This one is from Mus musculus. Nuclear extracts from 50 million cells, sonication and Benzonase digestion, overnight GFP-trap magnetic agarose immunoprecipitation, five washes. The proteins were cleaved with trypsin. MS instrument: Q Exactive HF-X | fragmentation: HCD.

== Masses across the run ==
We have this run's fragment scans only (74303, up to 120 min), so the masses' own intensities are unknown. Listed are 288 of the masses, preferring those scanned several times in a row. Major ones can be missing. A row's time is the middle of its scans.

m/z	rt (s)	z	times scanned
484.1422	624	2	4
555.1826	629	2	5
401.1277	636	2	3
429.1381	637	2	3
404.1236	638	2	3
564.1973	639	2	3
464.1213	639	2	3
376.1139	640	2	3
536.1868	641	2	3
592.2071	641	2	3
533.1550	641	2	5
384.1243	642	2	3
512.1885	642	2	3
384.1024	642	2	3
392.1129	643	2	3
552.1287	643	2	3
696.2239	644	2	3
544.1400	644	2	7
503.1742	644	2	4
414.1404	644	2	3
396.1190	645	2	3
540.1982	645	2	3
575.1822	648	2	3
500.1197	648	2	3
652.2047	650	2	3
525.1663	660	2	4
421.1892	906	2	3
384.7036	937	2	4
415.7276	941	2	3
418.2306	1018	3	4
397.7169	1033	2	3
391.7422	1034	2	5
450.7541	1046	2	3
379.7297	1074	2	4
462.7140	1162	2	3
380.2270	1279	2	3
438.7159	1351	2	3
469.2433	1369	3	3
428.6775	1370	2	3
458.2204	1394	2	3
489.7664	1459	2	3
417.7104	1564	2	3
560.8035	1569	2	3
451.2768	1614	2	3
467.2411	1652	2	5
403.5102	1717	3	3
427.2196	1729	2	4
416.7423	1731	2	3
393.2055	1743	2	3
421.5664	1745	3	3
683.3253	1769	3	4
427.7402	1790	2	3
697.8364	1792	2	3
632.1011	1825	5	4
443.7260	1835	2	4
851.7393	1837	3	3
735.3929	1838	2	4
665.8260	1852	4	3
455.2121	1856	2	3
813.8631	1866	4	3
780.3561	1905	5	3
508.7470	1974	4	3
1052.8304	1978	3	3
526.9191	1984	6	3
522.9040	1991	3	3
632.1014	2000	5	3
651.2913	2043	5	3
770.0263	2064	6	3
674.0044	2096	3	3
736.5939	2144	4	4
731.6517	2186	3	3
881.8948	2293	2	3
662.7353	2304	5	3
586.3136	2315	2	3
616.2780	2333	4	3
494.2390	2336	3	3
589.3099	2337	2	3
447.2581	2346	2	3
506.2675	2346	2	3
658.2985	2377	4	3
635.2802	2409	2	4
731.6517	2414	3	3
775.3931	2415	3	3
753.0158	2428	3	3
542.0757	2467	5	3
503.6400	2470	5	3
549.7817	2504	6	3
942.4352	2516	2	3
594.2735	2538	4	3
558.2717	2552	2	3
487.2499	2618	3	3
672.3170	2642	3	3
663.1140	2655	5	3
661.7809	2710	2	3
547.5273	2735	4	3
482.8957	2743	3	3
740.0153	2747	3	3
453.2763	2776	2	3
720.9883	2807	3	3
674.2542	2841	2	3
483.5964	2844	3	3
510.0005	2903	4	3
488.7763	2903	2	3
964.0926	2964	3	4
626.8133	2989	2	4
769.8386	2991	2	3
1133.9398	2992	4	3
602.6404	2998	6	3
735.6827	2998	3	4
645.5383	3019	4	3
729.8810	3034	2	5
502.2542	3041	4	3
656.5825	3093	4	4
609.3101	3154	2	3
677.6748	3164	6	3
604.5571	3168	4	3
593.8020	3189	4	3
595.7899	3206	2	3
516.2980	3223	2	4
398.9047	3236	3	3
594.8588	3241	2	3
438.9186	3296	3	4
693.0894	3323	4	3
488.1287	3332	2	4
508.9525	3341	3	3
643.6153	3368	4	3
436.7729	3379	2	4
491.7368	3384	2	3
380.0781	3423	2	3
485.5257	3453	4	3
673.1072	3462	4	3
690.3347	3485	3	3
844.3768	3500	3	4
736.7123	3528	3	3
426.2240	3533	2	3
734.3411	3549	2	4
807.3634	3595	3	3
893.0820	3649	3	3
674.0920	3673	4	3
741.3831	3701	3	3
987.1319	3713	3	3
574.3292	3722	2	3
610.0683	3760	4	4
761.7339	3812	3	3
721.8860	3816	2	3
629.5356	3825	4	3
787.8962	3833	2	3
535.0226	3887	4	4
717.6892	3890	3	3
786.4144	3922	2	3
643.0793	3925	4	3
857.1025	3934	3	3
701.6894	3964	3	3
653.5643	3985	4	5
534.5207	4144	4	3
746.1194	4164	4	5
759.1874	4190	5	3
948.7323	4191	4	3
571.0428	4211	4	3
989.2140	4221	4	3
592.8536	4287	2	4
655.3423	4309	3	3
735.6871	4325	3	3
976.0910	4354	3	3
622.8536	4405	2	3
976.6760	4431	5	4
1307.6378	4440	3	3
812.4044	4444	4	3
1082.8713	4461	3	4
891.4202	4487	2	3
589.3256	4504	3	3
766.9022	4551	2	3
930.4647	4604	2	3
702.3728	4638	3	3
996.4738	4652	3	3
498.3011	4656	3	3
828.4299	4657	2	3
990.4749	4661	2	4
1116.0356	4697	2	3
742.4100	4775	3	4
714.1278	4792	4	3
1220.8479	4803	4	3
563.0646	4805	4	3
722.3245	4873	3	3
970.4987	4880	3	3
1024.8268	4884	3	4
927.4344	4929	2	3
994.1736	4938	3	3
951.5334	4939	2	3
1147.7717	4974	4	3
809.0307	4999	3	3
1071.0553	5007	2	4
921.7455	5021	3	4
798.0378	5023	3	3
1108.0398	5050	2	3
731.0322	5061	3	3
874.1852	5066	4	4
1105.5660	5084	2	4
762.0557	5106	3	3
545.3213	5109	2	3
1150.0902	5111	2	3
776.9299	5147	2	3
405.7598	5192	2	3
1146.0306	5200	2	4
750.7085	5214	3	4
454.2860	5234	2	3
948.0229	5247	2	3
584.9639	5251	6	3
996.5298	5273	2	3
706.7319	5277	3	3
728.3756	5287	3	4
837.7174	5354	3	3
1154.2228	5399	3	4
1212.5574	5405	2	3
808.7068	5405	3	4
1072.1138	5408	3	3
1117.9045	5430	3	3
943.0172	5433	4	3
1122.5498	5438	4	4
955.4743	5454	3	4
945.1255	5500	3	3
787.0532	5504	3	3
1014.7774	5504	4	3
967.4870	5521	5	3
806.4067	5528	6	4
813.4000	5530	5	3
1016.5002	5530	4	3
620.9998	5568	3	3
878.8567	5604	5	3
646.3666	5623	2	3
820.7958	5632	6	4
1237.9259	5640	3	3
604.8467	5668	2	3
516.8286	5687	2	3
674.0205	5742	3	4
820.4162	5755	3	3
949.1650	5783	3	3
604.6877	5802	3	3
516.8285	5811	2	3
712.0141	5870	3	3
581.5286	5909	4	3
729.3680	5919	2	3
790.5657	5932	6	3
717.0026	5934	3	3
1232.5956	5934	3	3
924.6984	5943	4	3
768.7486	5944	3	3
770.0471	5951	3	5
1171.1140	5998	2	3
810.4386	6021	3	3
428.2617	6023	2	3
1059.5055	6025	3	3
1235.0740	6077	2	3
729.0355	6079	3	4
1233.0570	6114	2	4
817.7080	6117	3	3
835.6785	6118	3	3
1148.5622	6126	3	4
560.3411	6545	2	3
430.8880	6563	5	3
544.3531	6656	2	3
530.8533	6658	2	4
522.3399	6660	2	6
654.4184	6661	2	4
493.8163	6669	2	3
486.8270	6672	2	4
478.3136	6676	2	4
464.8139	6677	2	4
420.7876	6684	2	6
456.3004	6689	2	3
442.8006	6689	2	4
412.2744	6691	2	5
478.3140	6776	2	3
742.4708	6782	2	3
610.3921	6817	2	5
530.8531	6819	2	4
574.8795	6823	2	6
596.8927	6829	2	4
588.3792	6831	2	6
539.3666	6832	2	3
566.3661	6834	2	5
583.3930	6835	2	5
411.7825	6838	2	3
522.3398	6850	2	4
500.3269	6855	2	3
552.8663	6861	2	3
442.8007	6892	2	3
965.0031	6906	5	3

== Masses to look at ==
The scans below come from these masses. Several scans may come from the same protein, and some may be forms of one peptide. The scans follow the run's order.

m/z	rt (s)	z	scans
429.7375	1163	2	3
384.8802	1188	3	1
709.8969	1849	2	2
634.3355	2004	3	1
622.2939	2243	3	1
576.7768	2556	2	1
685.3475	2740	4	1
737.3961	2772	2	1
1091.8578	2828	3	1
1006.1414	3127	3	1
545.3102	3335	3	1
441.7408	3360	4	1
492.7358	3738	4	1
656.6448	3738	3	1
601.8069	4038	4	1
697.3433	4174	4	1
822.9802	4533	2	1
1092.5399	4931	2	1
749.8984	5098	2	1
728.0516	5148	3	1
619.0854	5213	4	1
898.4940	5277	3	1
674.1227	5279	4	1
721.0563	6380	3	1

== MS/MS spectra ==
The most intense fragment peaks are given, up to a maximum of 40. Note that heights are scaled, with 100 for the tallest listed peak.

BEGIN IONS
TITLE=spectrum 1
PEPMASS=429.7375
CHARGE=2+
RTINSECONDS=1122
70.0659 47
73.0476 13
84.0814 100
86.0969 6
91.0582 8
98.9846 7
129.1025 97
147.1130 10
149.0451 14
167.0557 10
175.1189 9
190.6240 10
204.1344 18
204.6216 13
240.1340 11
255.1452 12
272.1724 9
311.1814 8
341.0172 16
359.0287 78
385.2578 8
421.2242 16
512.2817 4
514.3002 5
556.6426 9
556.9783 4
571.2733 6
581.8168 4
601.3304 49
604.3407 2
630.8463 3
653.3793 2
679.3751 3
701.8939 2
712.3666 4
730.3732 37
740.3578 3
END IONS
Peaks accounted for: 175.1189 is y1, 272.1724 is y2, 385.2578 is y3, 514.3002 is y4, 601.3304 is y5, 730.3732 is y6, 255.1452 is y2-NH3, 712.3666 is y6-H2O, 240.1340 is b2-H2O, 421.2242 is p-NH3++, 70.0659 is immonium P, 84.0814 is immonium K-NH3, 86.0969 is immonium L/I
Call: KESELPR, probability 0.99
Protein: Polymerase delta-interacting protein 3 (Poldip3, Q8BG81)

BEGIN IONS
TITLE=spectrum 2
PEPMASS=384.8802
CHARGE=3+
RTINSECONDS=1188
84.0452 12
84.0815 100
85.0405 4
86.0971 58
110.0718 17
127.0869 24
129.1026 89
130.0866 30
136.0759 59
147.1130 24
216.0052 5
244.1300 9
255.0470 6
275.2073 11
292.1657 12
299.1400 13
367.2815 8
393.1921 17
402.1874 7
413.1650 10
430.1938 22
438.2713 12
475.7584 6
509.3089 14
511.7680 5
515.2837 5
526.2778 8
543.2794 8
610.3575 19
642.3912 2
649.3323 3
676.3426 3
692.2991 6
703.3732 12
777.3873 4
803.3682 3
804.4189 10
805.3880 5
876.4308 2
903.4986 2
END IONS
Peaks accounted for: 147.1130 is y1, 275.2073 is y2, 438.2713 is y3, 509.3089 is y4, 610.3575 is y5, 244.1300 is b2, 430.1938 is b4, 543.2794 is b5, 129.1026 is y1-H2O, 130.0866 is y1-NH3, 413.1650 is b4-NH3, 515.2837 is a5, 292.1657 is internal-YK, 84.0815 is immonium K-NH3, 86.0971 is immonium L/I, 136.0759 is immonium Y
Call: KDDAITAYKK, probability 0.99
Protein: Polymerase delta-interacting protein 3 (Poldip3, Q8BG81)

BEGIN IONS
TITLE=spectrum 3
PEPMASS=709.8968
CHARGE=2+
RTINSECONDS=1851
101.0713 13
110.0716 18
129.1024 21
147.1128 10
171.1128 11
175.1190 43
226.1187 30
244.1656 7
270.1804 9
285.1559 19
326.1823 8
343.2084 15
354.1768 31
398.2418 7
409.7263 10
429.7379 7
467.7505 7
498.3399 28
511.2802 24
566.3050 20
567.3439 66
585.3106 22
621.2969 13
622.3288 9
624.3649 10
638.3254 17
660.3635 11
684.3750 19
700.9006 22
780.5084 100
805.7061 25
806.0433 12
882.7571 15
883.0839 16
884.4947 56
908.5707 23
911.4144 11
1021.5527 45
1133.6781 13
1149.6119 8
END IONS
Peaks accounted for: 175.1190 is y1, 343.2084 is y3, 585.3106 is y5, 684.3750 is y6, 884.4947 is y8, 1021.5527 is y9, 511.2802 is y9++, 1149.6119 is y10, 660.3635 is y12++, 270.1804 is b3, 398.2418 is b4, 622.3288 is b6, 326.1823 is y3-NH3, 566.3050 is y10-H2O++, 129.1024 is a2, 171.1128 is internal-GI, 226.1187 is internal-QP, 101.0713 is immonium Q, 110.0716 is immonium H
Call: VGIQHSLVNQPAR, probability 0.99
Protein: Polymerase delta-interacting protein 3 (Poldip3, Q8BG81)

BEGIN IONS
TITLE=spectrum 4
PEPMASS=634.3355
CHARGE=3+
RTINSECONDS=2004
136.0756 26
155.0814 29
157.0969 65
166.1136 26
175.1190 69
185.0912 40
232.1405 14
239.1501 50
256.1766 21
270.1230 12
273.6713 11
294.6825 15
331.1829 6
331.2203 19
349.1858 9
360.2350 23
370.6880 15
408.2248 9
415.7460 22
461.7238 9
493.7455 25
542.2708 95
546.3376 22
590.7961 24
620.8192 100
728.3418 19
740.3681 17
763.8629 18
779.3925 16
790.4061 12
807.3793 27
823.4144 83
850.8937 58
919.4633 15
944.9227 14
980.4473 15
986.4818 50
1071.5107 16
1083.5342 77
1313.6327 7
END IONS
Peaks accounted for: 175.1190 is y1, 331.2203 is y2, 166.1136 is y2++, 294.6825 is y4++, 415.7460 is y6++, 823.4144 is y13++, 256.1766 is b2, 1071.5107 is b9, 1313.6327 is b11, 239.1501 is b2-NH3
Call: VRPSEEMIELEKERR, probability 0.90
Protein: PALM2-AKAP2 fusion protein (Pakap, O54931)

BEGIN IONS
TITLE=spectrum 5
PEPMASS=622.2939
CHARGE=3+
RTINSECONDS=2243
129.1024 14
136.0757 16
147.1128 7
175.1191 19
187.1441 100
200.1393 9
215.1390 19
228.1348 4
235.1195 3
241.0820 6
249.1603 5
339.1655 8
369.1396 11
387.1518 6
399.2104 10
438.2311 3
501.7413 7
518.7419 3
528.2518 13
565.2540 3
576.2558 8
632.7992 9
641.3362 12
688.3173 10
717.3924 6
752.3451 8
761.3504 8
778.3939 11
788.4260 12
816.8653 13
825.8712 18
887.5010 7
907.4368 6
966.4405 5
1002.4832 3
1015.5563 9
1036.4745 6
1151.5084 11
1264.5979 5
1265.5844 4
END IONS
Peaks accounted for: 175.1191 is y1, 399.2104 is y3, 528.2518 is y4, 641.3362 is y5, 778.3939 is y6, 907.4368 is y7, 1036.4745 is y8, 518.7419 is y8++, 1151.5084 is y9, 576.2558 is y9++, 1264.5979 is y10, 632.7992 is y10++, 761.3504 is y12++, 825.8712 is y13++, 215.1390 is b2, 688.3173 is y11-NH3++, 752.3451 is y12-H2O++, 816.8653 is y13-H2O++, 187.1441 is a2, 369.1396 is internal-EEQ-H2O, 387.1518 is internal-EEQ
Call: TIEEQLDEEHLESHR, probability 0.99
Protein: PALM2-AKAP2 fusion protein (Pakap, O54931)

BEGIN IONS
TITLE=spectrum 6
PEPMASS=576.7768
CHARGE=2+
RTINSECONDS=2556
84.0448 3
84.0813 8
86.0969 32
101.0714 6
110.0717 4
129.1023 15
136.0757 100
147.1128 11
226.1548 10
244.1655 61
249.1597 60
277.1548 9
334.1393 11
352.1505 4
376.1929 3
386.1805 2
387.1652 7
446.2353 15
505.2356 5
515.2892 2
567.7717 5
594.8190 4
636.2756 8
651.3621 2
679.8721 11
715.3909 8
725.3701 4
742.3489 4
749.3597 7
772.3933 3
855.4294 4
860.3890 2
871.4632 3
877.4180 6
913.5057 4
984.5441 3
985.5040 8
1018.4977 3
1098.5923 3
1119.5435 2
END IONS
Peaks accounted for: 376.1929 is y3, 505.2356 is y4, 636.2756 is y5, 749.3597 is y6, 877.4180 is y7, 860.3890 is y7-NH3, 386.1805 is b3-H2O, 387.1652 is b3-NH3, 101.0714 is a1, 567.7717 is p-H2O++, 84.0448 is immonium E-H2O, 86.0969 is immonium L/I
Call: QFQLMENSR, probability 0.99
Protein: PALM2-AKAP2 fusion protein (Pakap, O54931)
Apparently also in the isolation window: YISTYINVQERDPK [z=3] - 147.1128 is y1, 244.1655 is y2, 277.1548 is b2, 515.2892 is y4, 772.3933 is y6, 871.4632 is y7, 985.5040 is y8, 1098.5923 is y9

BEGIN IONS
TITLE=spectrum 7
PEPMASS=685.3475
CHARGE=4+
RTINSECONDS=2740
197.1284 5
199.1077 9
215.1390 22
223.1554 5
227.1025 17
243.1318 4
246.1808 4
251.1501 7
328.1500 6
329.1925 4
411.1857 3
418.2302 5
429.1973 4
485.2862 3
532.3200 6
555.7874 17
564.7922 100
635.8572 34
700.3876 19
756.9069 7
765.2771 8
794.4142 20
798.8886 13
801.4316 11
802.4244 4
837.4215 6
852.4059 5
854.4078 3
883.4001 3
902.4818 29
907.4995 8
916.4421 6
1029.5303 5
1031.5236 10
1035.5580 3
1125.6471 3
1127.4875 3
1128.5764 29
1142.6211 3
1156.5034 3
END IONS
Peaks accounted for: 532.3200 is y5, 794.4142 is y7, 907.4995 is y8, 1035.5580 is y9, 251.1501 is b2, 1031.5236 is b9, 916.4421 is b16++, 223.1554 is a2
Call: HLDGIEHTKEDVVTEQIDFSAARK, probability 0.90
Protein: PALM2-AKAP2 fusion protein (Pakap, O54931)

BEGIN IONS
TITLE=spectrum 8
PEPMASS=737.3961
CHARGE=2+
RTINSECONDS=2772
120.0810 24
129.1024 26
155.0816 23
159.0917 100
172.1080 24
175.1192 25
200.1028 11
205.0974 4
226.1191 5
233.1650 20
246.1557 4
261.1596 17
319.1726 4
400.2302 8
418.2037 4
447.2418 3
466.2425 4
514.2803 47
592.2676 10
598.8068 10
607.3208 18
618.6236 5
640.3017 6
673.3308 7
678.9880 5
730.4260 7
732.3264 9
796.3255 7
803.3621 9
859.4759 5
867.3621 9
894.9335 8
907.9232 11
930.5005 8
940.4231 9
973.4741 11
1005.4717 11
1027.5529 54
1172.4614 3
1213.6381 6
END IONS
Peaks accounted for: 175.1192 is y1, 400.2302 is y3, 730.4260 is y6, 930.5005 is y8, 1027.5529 is y9, 514.2803 is y9++, 1213.6381 is y10, 607.3208 is y10++, 261.1596 is b2, 447.2418 is b3, 598.8068 is y10-NH3++, 233.1650 is a2, 226.1191 is internal-PQ, 120.0810 is immonium F, 159.0917 is immonium W
Call: FLWPAETTKPQR, probability 0.99
Protein: Mitochondrial mRNA pseudouridine synthase Rpusd3 (Rpusd3, Q14AI6)

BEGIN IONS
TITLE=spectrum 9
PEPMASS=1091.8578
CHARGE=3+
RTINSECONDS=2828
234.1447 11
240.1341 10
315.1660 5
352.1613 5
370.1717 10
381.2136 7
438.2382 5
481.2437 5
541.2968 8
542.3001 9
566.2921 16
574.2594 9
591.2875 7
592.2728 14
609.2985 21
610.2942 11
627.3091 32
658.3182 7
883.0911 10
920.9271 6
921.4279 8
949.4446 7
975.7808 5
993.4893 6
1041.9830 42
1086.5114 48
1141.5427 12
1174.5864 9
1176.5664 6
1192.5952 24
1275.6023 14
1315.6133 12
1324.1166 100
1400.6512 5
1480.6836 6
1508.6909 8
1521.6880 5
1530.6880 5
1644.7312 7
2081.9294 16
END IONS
Peaks accounted for: 234.1447 is y2, 381.2136 is y3, 658.3182 is y6, 1530.6880 is y13, 1644.7312 is y14, 920.9271 is y16++, 949.4446 is y17++, 2081.9294 is y19, 1176.5664 is y22++, 1275.6023 is y24++, 1324.1166 is y25++, 1508.6909 is y29++, 315.1660 is b3, 627.3091 is b6, 993.4893 is b10, 1192.5952 is b12, 1315.6133 is y25-NH3++, 240.1341 is b2-H2O, 481.2437 is b5-H2O, 609.2985 is b6-H2O, 1174.5864 is b12-H2O, 370.1717 is internal-GPSQ, 566.2921 is internal-PPTAAQ, 921.4279 is y16++ isotope
Call: EKGPSQPPTAAQPSGPVNMEETRPEGGYFSK, probability 0.99
Protein: PALM2-AKAP2 fusion protein (Pakap, O54931)

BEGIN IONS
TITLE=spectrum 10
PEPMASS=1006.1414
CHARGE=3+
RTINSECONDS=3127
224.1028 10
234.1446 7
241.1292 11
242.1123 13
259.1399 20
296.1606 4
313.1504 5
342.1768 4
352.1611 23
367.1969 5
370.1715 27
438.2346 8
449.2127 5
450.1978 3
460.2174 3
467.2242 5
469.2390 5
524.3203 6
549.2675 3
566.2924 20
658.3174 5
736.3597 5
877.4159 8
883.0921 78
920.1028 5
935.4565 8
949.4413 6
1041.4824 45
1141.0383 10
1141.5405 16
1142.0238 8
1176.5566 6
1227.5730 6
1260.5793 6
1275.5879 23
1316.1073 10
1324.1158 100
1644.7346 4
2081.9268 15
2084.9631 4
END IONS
Against scan 9, the neutral mass is about 257.15 Da lighter. Recurring here: scan 9's y2, y6, y14, y17++, y24++ and y25++. Moved by the same mass: scan 9's b12 to 935.4565 (b10 here).
Peaks accounted for: 234.1446 is y2, 658.3174 is y6, 1644.7346 is y14, 949.4413 is y17++, 1041.4824 is y19++, 1141.0383 is y21++, 1275.5879 is y24++, 1324.1158 is y25++, 242.1123 is b3, 370.1715 is b4, 467.2242 is b5, 736.3597 is b8, 935.4565 is b10, 1176.5566 is b13, 224.1028 is b3-H2O, 352.1611 is b4-H2O, 449.2127 is b5-H2O, 450.1978 is b5-NH3, 342.1768 is a4, 296.1606 is internal-PPT, 313.1504 is internal-PSQ, 367.1969 is internal-PPTA, 438.2346 is internal-PPTAA, 469.2390 is internal-PTAAQ, 566.2924 is internal-PPTAAQ, 1141.5405 is y21++ isotope
Call: GPSQPPTAAQPSGPVNMEETRPEGGYFSK, probability 0.90
Protein: PALM2-AKAP2 fusion protein (Pakap, O54931)

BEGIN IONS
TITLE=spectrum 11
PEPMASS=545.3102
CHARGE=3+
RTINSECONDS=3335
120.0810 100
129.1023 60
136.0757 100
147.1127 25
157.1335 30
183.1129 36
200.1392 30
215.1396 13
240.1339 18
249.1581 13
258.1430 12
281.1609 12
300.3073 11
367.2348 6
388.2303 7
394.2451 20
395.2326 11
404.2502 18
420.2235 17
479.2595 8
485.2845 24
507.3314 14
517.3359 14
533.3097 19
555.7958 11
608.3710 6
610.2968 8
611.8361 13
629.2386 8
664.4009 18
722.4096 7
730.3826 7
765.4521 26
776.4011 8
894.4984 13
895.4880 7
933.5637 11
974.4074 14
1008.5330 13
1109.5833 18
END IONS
Peaks accounted for: 147.1127 is y1, 404.2502 is y3, 517.3359 is y4, 664.4009 is y5, 765.4521 is y6, 894.4984 is y7, 1008.5330 is y8, 1109.5833 is y9, 611.8361 is y10++, 129.1023 is y1-H2O, 258.1430 is y2-H2O, 281.1609 is b3-H2O, 394.2451 is b4-H2O, 395.2326 is b4-NH3, 507.3314 is b5-H2O, 608.3710 is b6-H2O, 722.4096 is b7-H2O, 200.1392 is a2, 215.1396 is internal-LT, 120.0810 is immonium F
Call: QVALLTNETFLKEK, probability 0.99
Protein: Origin recognition complex subunit 3 (Orc3, Q9JK30)

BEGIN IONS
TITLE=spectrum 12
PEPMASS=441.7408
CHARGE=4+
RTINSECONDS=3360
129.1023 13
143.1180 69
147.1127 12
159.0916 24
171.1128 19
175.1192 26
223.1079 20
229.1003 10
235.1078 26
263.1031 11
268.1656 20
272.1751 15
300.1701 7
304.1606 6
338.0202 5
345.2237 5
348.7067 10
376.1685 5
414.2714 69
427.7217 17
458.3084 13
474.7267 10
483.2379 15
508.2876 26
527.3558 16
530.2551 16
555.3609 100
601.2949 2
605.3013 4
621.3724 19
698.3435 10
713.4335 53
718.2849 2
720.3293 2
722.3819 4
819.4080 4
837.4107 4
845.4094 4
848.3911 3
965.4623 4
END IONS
Peaks accounted for: 175.1192 is y1, 458.3084 is y4, 555.3609 is y5, 722.3819 is b6, 837.4107 is b7, 965.4623 is b8, 483.2379 is b8++, 605.3013 is b10++, 474.7267 is b8-NH3++, 268.1656 is internal-PGL
Call: HKDLVEDQPFPGLLR, probability 0.90
Protein: Mitochondrial mRNA pseudouridine synthase Rpusd3 (Rpusd3, Q14AI6)

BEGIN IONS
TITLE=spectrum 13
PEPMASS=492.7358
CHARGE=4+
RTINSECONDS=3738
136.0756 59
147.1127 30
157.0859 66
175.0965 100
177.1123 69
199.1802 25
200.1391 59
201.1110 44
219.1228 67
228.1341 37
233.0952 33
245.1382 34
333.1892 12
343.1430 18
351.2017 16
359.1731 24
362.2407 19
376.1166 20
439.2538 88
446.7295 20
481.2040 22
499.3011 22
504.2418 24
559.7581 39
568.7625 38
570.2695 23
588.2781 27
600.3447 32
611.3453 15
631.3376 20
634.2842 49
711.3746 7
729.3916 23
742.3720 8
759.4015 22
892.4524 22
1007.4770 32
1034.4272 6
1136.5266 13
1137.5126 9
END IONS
Peaks accounted for: 147.1127 is y1, 362.2407 is y3, 499.3011 is y4, 600.3447 is y5, 729.3916 is y6, 892.4524 is y7, 446.7295 is y7++, 1007.4770 is y8, 504.2418 is y8++, 1136.5266 is y9, 568.7625 is y9++, 634.2842 is y10++, 228.1341 is b2, 359.1731 is b3, 588.2781 is b5, 711.3746 is y6-H2O, 559.7581 is y9-H2O++, 570.2695 is b5-H2O, 200.1391 is a2, 376.1166 is internal-MED, 136.0756 is immonium Y
Call: NLMQTLMEDYETHKSK, probability 0.99
Protein: PALM2-AKAP2 fusion protein (Pakap, O54931)

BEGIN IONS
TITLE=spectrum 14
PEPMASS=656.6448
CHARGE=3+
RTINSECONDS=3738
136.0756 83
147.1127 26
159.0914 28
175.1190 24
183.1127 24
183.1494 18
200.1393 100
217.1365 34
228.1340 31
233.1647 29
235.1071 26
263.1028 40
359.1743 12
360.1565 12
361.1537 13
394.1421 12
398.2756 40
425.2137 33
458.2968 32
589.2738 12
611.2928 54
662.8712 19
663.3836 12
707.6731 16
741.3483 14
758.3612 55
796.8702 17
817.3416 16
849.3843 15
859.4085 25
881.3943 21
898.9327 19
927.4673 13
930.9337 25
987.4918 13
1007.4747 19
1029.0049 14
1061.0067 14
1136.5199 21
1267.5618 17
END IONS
The same neutral mass as scan 13, at another charge and at about the same time. Recurring here: scan 13's b2, b3, y1, y8 and y9.
Peaks accounted for: 147.1127 is y1, 1007.4747 is y8, 1136.5199 is y9, 1267.5618 is y10, 741.3483 is y12++, 228.1340 is b2, 359.1743 is b3, 796.8702 is y13-NH3++, 200.1393 is a2, 361.1537 is internal-MQT, 136.0756 is immonium Y
Call: NLMQTLMEDYETHKSK, probability 0.90
Protein: PALM2-AKAP2 fusion protein (Pakap, O54931)
Apparently also in the isolation window: KAVVPGPAEHPLQYNYTFWYSR [z=4] - 175.1190 is y1, 398.2756 is b4, 425.2137 is y3, 611.2928 is y4, 758.3612 is y5, 859.4085 is y6

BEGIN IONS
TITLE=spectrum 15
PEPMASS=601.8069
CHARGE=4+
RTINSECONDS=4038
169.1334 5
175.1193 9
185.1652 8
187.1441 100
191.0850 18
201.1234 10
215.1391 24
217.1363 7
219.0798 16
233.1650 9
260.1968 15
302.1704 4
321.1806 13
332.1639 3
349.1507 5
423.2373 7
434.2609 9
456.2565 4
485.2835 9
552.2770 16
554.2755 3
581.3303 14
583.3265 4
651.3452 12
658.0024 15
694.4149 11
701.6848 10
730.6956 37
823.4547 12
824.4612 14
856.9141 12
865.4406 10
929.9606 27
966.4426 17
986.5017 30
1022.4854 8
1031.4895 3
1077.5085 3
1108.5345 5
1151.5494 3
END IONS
Peaks accounted for: 260.1968 is y2, 865.4406 is y14++, 929.9606 is y15++, 986.5017 is y16++, 658.0024 is y16+++, 701.6848 is y17+++, 730.6956 is y18+++, 215.1391 is b2, 302.1704 is b3, 187.1441 is a2, 191.0850 is internal-SM-CO, 201.1234 is internal-LS, 219.0798 is internal-SM, 332.1639 is internal-LSM
Call: TLSMIEEEIRAAQEREEELK, probability 0.90
Protein: PALM2-AKAP2 fusion protein (Pakap, O54931)
Apparently also in the isolation window: SGGFIKDSSVELFLSSK [z=3] - 349.1507 is b4, 434.2609 is y4, 581.3303 is y5, 694.4149 is y6, 823.4547 is y7

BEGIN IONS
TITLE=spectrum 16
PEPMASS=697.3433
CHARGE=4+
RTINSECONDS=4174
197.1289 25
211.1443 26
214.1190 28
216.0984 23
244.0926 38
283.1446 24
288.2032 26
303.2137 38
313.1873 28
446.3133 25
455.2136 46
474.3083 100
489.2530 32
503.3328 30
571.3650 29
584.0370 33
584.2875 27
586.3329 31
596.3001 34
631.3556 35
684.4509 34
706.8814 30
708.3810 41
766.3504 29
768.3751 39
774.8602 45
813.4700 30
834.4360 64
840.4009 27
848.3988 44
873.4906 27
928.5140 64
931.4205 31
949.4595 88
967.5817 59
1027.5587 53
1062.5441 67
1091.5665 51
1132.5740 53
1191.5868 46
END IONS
Peaks accounted for: 288.2032 is y2, 503.3328 is y4, 834.4360 is y7, 949.4595 is y8, 1062.5441 is y9, 1191.5868 is y10, 596.3001 is y10++, 774.8602 is y13++, 848.3988 is y14++, 474.3083 is b4, 571.3650 is b5, 684.4509 is b6, 928.5140 is b8, 1091.5665 is b9, 766.3504 is y13-NH3++, 211.1443 is b2-NH3, 446.3133 is a4, 197.1289 is internal-VP, 216.0984 is internal-NE-CO, 244.0926 is internal-NE, 455.2136 is internal-PIED
Call: KVFVPIEDYFNNEELDSEDSKLR, probability 0.99
Protein: Origin recognition complex subunit 3 (Orc3, Q9JK30)

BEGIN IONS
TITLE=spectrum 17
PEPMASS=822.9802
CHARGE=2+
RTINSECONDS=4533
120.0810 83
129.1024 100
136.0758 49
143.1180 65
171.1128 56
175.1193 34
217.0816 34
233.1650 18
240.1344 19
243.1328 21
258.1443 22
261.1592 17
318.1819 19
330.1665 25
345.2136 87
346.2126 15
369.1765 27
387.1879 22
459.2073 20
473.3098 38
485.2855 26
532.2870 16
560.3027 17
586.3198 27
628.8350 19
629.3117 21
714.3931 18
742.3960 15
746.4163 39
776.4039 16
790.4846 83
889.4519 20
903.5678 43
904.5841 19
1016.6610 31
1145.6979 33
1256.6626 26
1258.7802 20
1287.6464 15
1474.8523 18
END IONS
Peaks accounted for: 345.2136 is y3, 473.3098 is y4, 790.4846 is y7, 903.5678 is y8, 1016.6610 is y9, 1145.6979 is y10, 1258.7802 is y11, 1474.8523 is y13, 171.1128 is b2, 258.1443 is b3, 387.1879 is b4, 629.3117 is b6, 742.3960 is b7, 129.1024 is y1-H2O, 240.1344 is b3-H2O, 369.1765 is b4-H2O, 143.1180 is a2, 217.0816 is internal-SE, 233.1650 is internal-FI-CO, 243.1328 is internal-EL, 261.1592 is internal-FI, 318.1819 is internal-LGF, 330.1665 is internal-SEL, 459.2073 is internal-SELE, 120.0810 is immonium F
Call: AVSELELLGFIKPTK, probability 0.99
Protein: Origin recognition complex subunit 3 (Orc3, Q9JK30)

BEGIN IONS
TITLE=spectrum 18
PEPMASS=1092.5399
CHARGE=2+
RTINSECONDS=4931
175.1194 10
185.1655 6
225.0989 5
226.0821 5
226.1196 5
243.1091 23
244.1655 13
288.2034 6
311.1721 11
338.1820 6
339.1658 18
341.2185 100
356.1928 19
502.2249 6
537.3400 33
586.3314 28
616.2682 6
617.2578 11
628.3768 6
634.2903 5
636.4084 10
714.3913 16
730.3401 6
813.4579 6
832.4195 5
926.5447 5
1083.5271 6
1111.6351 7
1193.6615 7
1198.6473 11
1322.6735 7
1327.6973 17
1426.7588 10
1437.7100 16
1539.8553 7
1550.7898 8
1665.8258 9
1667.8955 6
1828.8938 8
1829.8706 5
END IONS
Peaks accounted for: 244.1655 is y2, 341.2185 is y3, 537.3400 is y5, 636.4084 is y6, 1322.6735 is y12, 1437.7100 is y13, 1550.7898 is y14, 1665.8258 is y15, 1828.8938 is y16, 243.1091 is b2, 356.1928 is b3, 225.0989 is b2-H2O, 226.0821 is b2-NH3, 338.1820 is b3-H2O, 339.1658 is b3-NH3, 502.2249 is b4-NH3, 616.2682 is b5-H2O, 617.2578 is b5-NH3, 730.3401 is b6-NH3, 1083.5271 is p-H2O++
Call: QNLYDLDEDDDIVVPVPPK, probability 0.99
Protein: Polymerase delta-interacting protein 3 (Poldip3, Q8BG81)

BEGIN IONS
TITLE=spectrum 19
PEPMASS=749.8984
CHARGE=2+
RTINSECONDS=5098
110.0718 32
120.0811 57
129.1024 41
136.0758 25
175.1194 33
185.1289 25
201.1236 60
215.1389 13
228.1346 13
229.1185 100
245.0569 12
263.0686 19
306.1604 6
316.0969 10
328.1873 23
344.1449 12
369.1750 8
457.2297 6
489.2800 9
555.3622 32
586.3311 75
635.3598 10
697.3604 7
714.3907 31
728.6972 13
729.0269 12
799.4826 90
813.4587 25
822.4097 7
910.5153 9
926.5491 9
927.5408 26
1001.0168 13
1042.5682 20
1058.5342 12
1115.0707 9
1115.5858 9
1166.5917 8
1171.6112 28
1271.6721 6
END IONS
Compared with scan 12, the neutral mass is about 265.15 Da lighter. Shared peaks include scan 12's y1 and y5. Moved by the same mass: that scan's b6 to 457.2297 (b4 here).
Peaks accounted for: 175.1194 is y1, 555.3622 is y5, 799.4826 is y7, 927.5408 is y8, 1042.5682 is y9, 1171.6112 is y10, 229.1185 is b2, 328.1873 is b3, 457.2297 is b4, 910.5153 is y8-NH3, 201.1236 is a2, 344.1449 is internal-VED, 120.0811 is immonium F
Call: DLVEDQPFPGLLR, probability 0.99
Protein: Mitochondrial mRNA pseudouridine synthase Rpusd3 (Rpusd3, Q14AI6)

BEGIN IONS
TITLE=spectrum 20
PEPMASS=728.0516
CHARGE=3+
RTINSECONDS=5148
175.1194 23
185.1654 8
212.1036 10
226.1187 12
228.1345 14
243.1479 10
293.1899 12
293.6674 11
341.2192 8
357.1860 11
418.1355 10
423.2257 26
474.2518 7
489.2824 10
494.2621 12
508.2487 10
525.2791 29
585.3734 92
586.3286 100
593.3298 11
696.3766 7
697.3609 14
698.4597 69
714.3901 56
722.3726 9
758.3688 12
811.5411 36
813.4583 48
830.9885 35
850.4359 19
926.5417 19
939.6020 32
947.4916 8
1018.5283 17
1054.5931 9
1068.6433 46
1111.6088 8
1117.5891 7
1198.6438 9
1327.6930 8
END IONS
Peaks accounted for: no ion series assigned
Call: no reliable match

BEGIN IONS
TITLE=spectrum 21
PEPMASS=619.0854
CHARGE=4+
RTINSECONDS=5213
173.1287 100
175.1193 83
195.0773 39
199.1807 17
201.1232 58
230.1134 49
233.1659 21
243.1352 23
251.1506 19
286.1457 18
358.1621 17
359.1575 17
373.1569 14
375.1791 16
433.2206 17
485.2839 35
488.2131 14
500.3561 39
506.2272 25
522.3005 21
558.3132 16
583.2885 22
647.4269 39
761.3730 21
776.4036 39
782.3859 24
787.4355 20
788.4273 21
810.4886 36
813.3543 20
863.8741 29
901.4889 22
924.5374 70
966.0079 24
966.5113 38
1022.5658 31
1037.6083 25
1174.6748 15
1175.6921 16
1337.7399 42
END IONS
Peaks accounted for: 175.1193 is y1, 500.3561 is y4, 647.4269 is y5, 810.4886 is y6, 924.5374 is y7, 1037.6083 is y8, 1174.6748 is y9, 1337.7399 is y10, 787.4355 is y12++, 901.4889 is y14++, 966.0079 is y15++, 1022.5658 is y16++, 230.1134 is b2, 173.1287 is internal-SL-CO, 201.1232 is internal-SL, 243.1352 is internal-LE, 251.1506 is internal-LH, 358.1621 is internal-LED, 966.5113 is y15++ isotope
Call: TQSLLEDLHVYHINYFLVLR, probability 0.99
Protein: Origin recognition complex subunit 3 (Orc3, Q9JK30)

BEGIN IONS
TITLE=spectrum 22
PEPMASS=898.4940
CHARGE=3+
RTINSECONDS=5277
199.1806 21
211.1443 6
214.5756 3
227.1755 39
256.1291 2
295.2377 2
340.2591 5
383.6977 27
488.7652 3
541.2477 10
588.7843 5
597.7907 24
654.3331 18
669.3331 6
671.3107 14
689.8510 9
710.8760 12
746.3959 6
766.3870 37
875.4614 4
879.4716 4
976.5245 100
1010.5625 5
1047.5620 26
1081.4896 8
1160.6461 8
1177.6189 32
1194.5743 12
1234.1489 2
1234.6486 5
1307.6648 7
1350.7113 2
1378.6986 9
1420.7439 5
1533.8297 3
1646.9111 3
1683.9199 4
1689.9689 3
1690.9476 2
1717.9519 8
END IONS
Peaks accounted for: 669.3331 is y5, 766.3870 is y6, 383.6977 is y6++, 879.4716 is y7, 976.5245 is y8, 488.7652 is y8++, 1047.5620 is y9, 1160.6461 is y10, 1683.9199 is y15, 1177.6189 is y22++, 1234.1489 is y23++, 227.1755 is b2, 340.2591 is b3, 1010.5625 is b10, 1420.7439 is b14, 710.8760 is b14++, 1533.8297 is b15, 1646.9111 is b16, 1717.9519 is b17, 199.1806 is a2, 211.1443 is internal-LP, 256.1291 is internal-PGT, 1234.6486 is y23++ isotope
Call: LLLPGTGSRDPPSELLAPLPPYFSR, probability 0.90
Protein: Mitochondrial mRNA pseudouridine synthase Rpusd3 (Rpusd3, Q14AI6)

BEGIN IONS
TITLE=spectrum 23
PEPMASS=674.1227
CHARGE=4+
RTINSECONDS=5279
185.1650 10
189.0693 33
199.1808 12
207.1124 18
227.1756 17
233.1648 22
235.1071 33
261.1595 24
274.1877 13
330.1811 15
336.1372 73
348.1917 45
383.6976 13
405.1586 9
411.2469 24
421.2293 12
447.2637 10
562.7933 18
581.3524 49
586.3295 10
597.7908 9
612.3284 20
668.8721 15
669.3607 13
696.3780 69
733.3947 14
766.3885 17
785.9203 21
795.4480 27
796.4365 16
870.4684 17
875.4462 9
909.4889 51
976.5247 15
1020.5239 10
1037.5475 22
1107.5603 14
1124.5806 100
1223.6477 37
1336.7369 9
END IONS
The same neutral mass as scan 22, at another charge and at about the same time. Recurring here: that scan's b2, y6, y6++ and y8.
Peaks accounted for: 766.3885 is y6, 383.6976 is y6++, 976.5247 is y8, 227.1756 is b2, 199.1808 is a2
Call: LLLPGTGSRDPPSELLAPLPPYFSR, probability 0.60; alternatively something unlisted, probability 0.40
Protein: Mitochondrial mRNA pseudouridine synthase Rpusd3 (Rpusd3, Q14AI6), if the peptide is right
Apparently also in the isolation window: MGFLSFLVSQNVDGLHVR [z=3] - 189.0693 is b2, 274.1877 is y2, 336.1372 is b3, 411.2469 is y3, 581.3524 is y5, 696.3780 is y6, 795.4480 is y7, 909.4889 is y8, 1037.5475 is y9, 1124.5806 is y10, 1223.6477 is y11, 1336.7369 is y12

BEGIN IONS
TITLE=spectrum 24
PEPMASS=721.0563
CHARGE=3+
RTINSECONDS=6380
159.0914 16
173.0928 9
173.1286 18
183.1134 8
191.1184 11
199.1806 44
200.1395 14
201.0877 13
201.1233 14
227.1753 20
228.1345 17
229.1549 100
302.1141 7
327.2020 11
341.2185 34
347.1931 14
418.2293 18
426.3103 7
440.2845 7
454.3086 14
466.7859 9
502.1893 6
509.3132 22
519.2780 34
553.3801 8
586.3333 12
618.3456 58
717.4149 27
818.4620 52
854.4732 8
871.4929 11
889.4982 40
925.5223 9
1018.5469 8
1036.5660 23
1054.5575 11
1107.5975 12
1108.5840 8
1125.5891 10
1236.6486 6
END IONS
Peaks accounted for: 347.1931 is y3, 418.2293 is y4, 519.2780 is y5, 618.3456 is y6, 717.4149 is y7, 818.4620 is y8, 889.4982 is y9, 1036.5660 is y10, 1107.5975 is y11, 1236.6486 is y12, 227.1753 is b2, 341.2185 is b3, 854.4732 is b7, 925.5223 is b8, 1054.5575 is b9, 1125.5891 is b10, 871.4929 is y9-H2O, 199.1806 is a2, 173.0928 is internal-AT, 173.1286 is internal-TV-CO, 183.1134 is internal-TV-H2O, 200.1395 is internal-IN-CO, 201.0877 is internal-AE, 201.1233 is internal-TV, 228.1345 is internal-IN, 302.1141 is internal-DW, 327.2020 is internal-NLV, 440.2845 is internal-INLV, 159.0914 is immonium W
Call: LINLVDWAEAFATVVTAAEK, probability 0.99
Protein: Origin recognition complex subunit 3 (Orc3, Q9JK30)

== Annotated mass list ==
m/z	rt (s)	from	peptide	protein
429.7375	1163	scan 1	KESELPR	Poldip3
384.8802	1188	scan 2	KDDAITAYKK	Poldip3
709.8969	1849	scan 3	VGIQHSLVNQPAR	Poldip3
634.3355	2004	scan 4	VRPSEEMIELEKERR	Pakap
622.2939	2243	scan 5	TIEEQLDEEHLESHR	Pakap
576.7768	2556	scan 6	QFQLMENSR	Pakap
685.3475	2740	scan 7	HLDGIEHTKEDVVTEQIDFSAARK	Pakap
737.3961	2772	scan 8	FLWPAETTKPQR	Rpusd3
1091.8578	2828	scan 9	EKGPSQPPTAAQPSGPVNMEETRPEGGYFSK	Pakap
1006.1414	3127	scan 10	GPSQPPTAAQPSGPVNMEETRPEGGYFSK	Pakap
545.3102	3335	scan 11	QVALLTNETFLKEK	Orc3
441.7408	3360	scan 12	HKDLVEDQPFPGLLR	Rpusd3
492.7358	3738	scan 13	NLMQTLMEDYETHKSK	Pakap
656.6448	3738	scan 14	NLMQTLMEDYETHKSK	Pakap
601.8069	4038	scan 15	TLSMIEEEIRAAQEREEELK	Pakap
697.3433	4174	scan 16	KVFVPIEDYFNNEELDSEDSKLR	Orc3
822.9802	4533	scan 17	AVSELELLGFIKPTK	Orc3
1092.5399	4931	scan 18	QNLYDLDEDDDIVVPVPPK	Poldip3
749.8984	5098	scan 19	DLVEDQPFPGLLR	Rpusd3
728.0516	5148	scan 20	unknown	-
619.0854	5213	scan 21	TQSLLEDLHVYHINYFLVLR	Orc3
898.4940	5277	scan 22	LLLPGTGSRDPPSELLAPLPPYFSR	Rpusd3
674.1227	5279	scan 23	LLLPGTGSRDPPSELLAPLPPYFSR (uncertain)	Rpusd3, if the peptide is right
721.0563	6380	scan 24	LINLVDWAEAFATVVTAAEK	Orc3

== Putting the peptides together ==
- Scans 1, 2, 3 and 18: 4 peptides of Polymerase delta-interacting protein 3 (Poldip3, Q8BG81). These scans cover residues 34-46, 179-197, 324-333 and 373-379 of its 420 residues.
- Scans 4, 5, 6, 7, 9, 10, 13, 14 and 15: 8 peptides of PALM2-AKAP2 fusion protein (Pakap, O54931). These scans cover residues 405-419, 445-459, 522-554, 869-899, 934-953 and 1020-1035 of its 1089 residues.
- Scans 8, 12, 19 and 22: 4 peptides of Mitochondrial mRNA pseudouridine synthase Rpusd3 (Rpusd3, Q14AI6). These scans cover residues 45-59, 269-280 and 310-334 of its 344 residues. Scan 23 may belong here too.
- Scans 11, 16, 17, 21 and 24: 5 peptides of Origin recognition complex subunit 3 (Orc3, Q9JK30). These scans cover residues 28-50, 390-423, 646-665 and 687-701 of its 715 residues.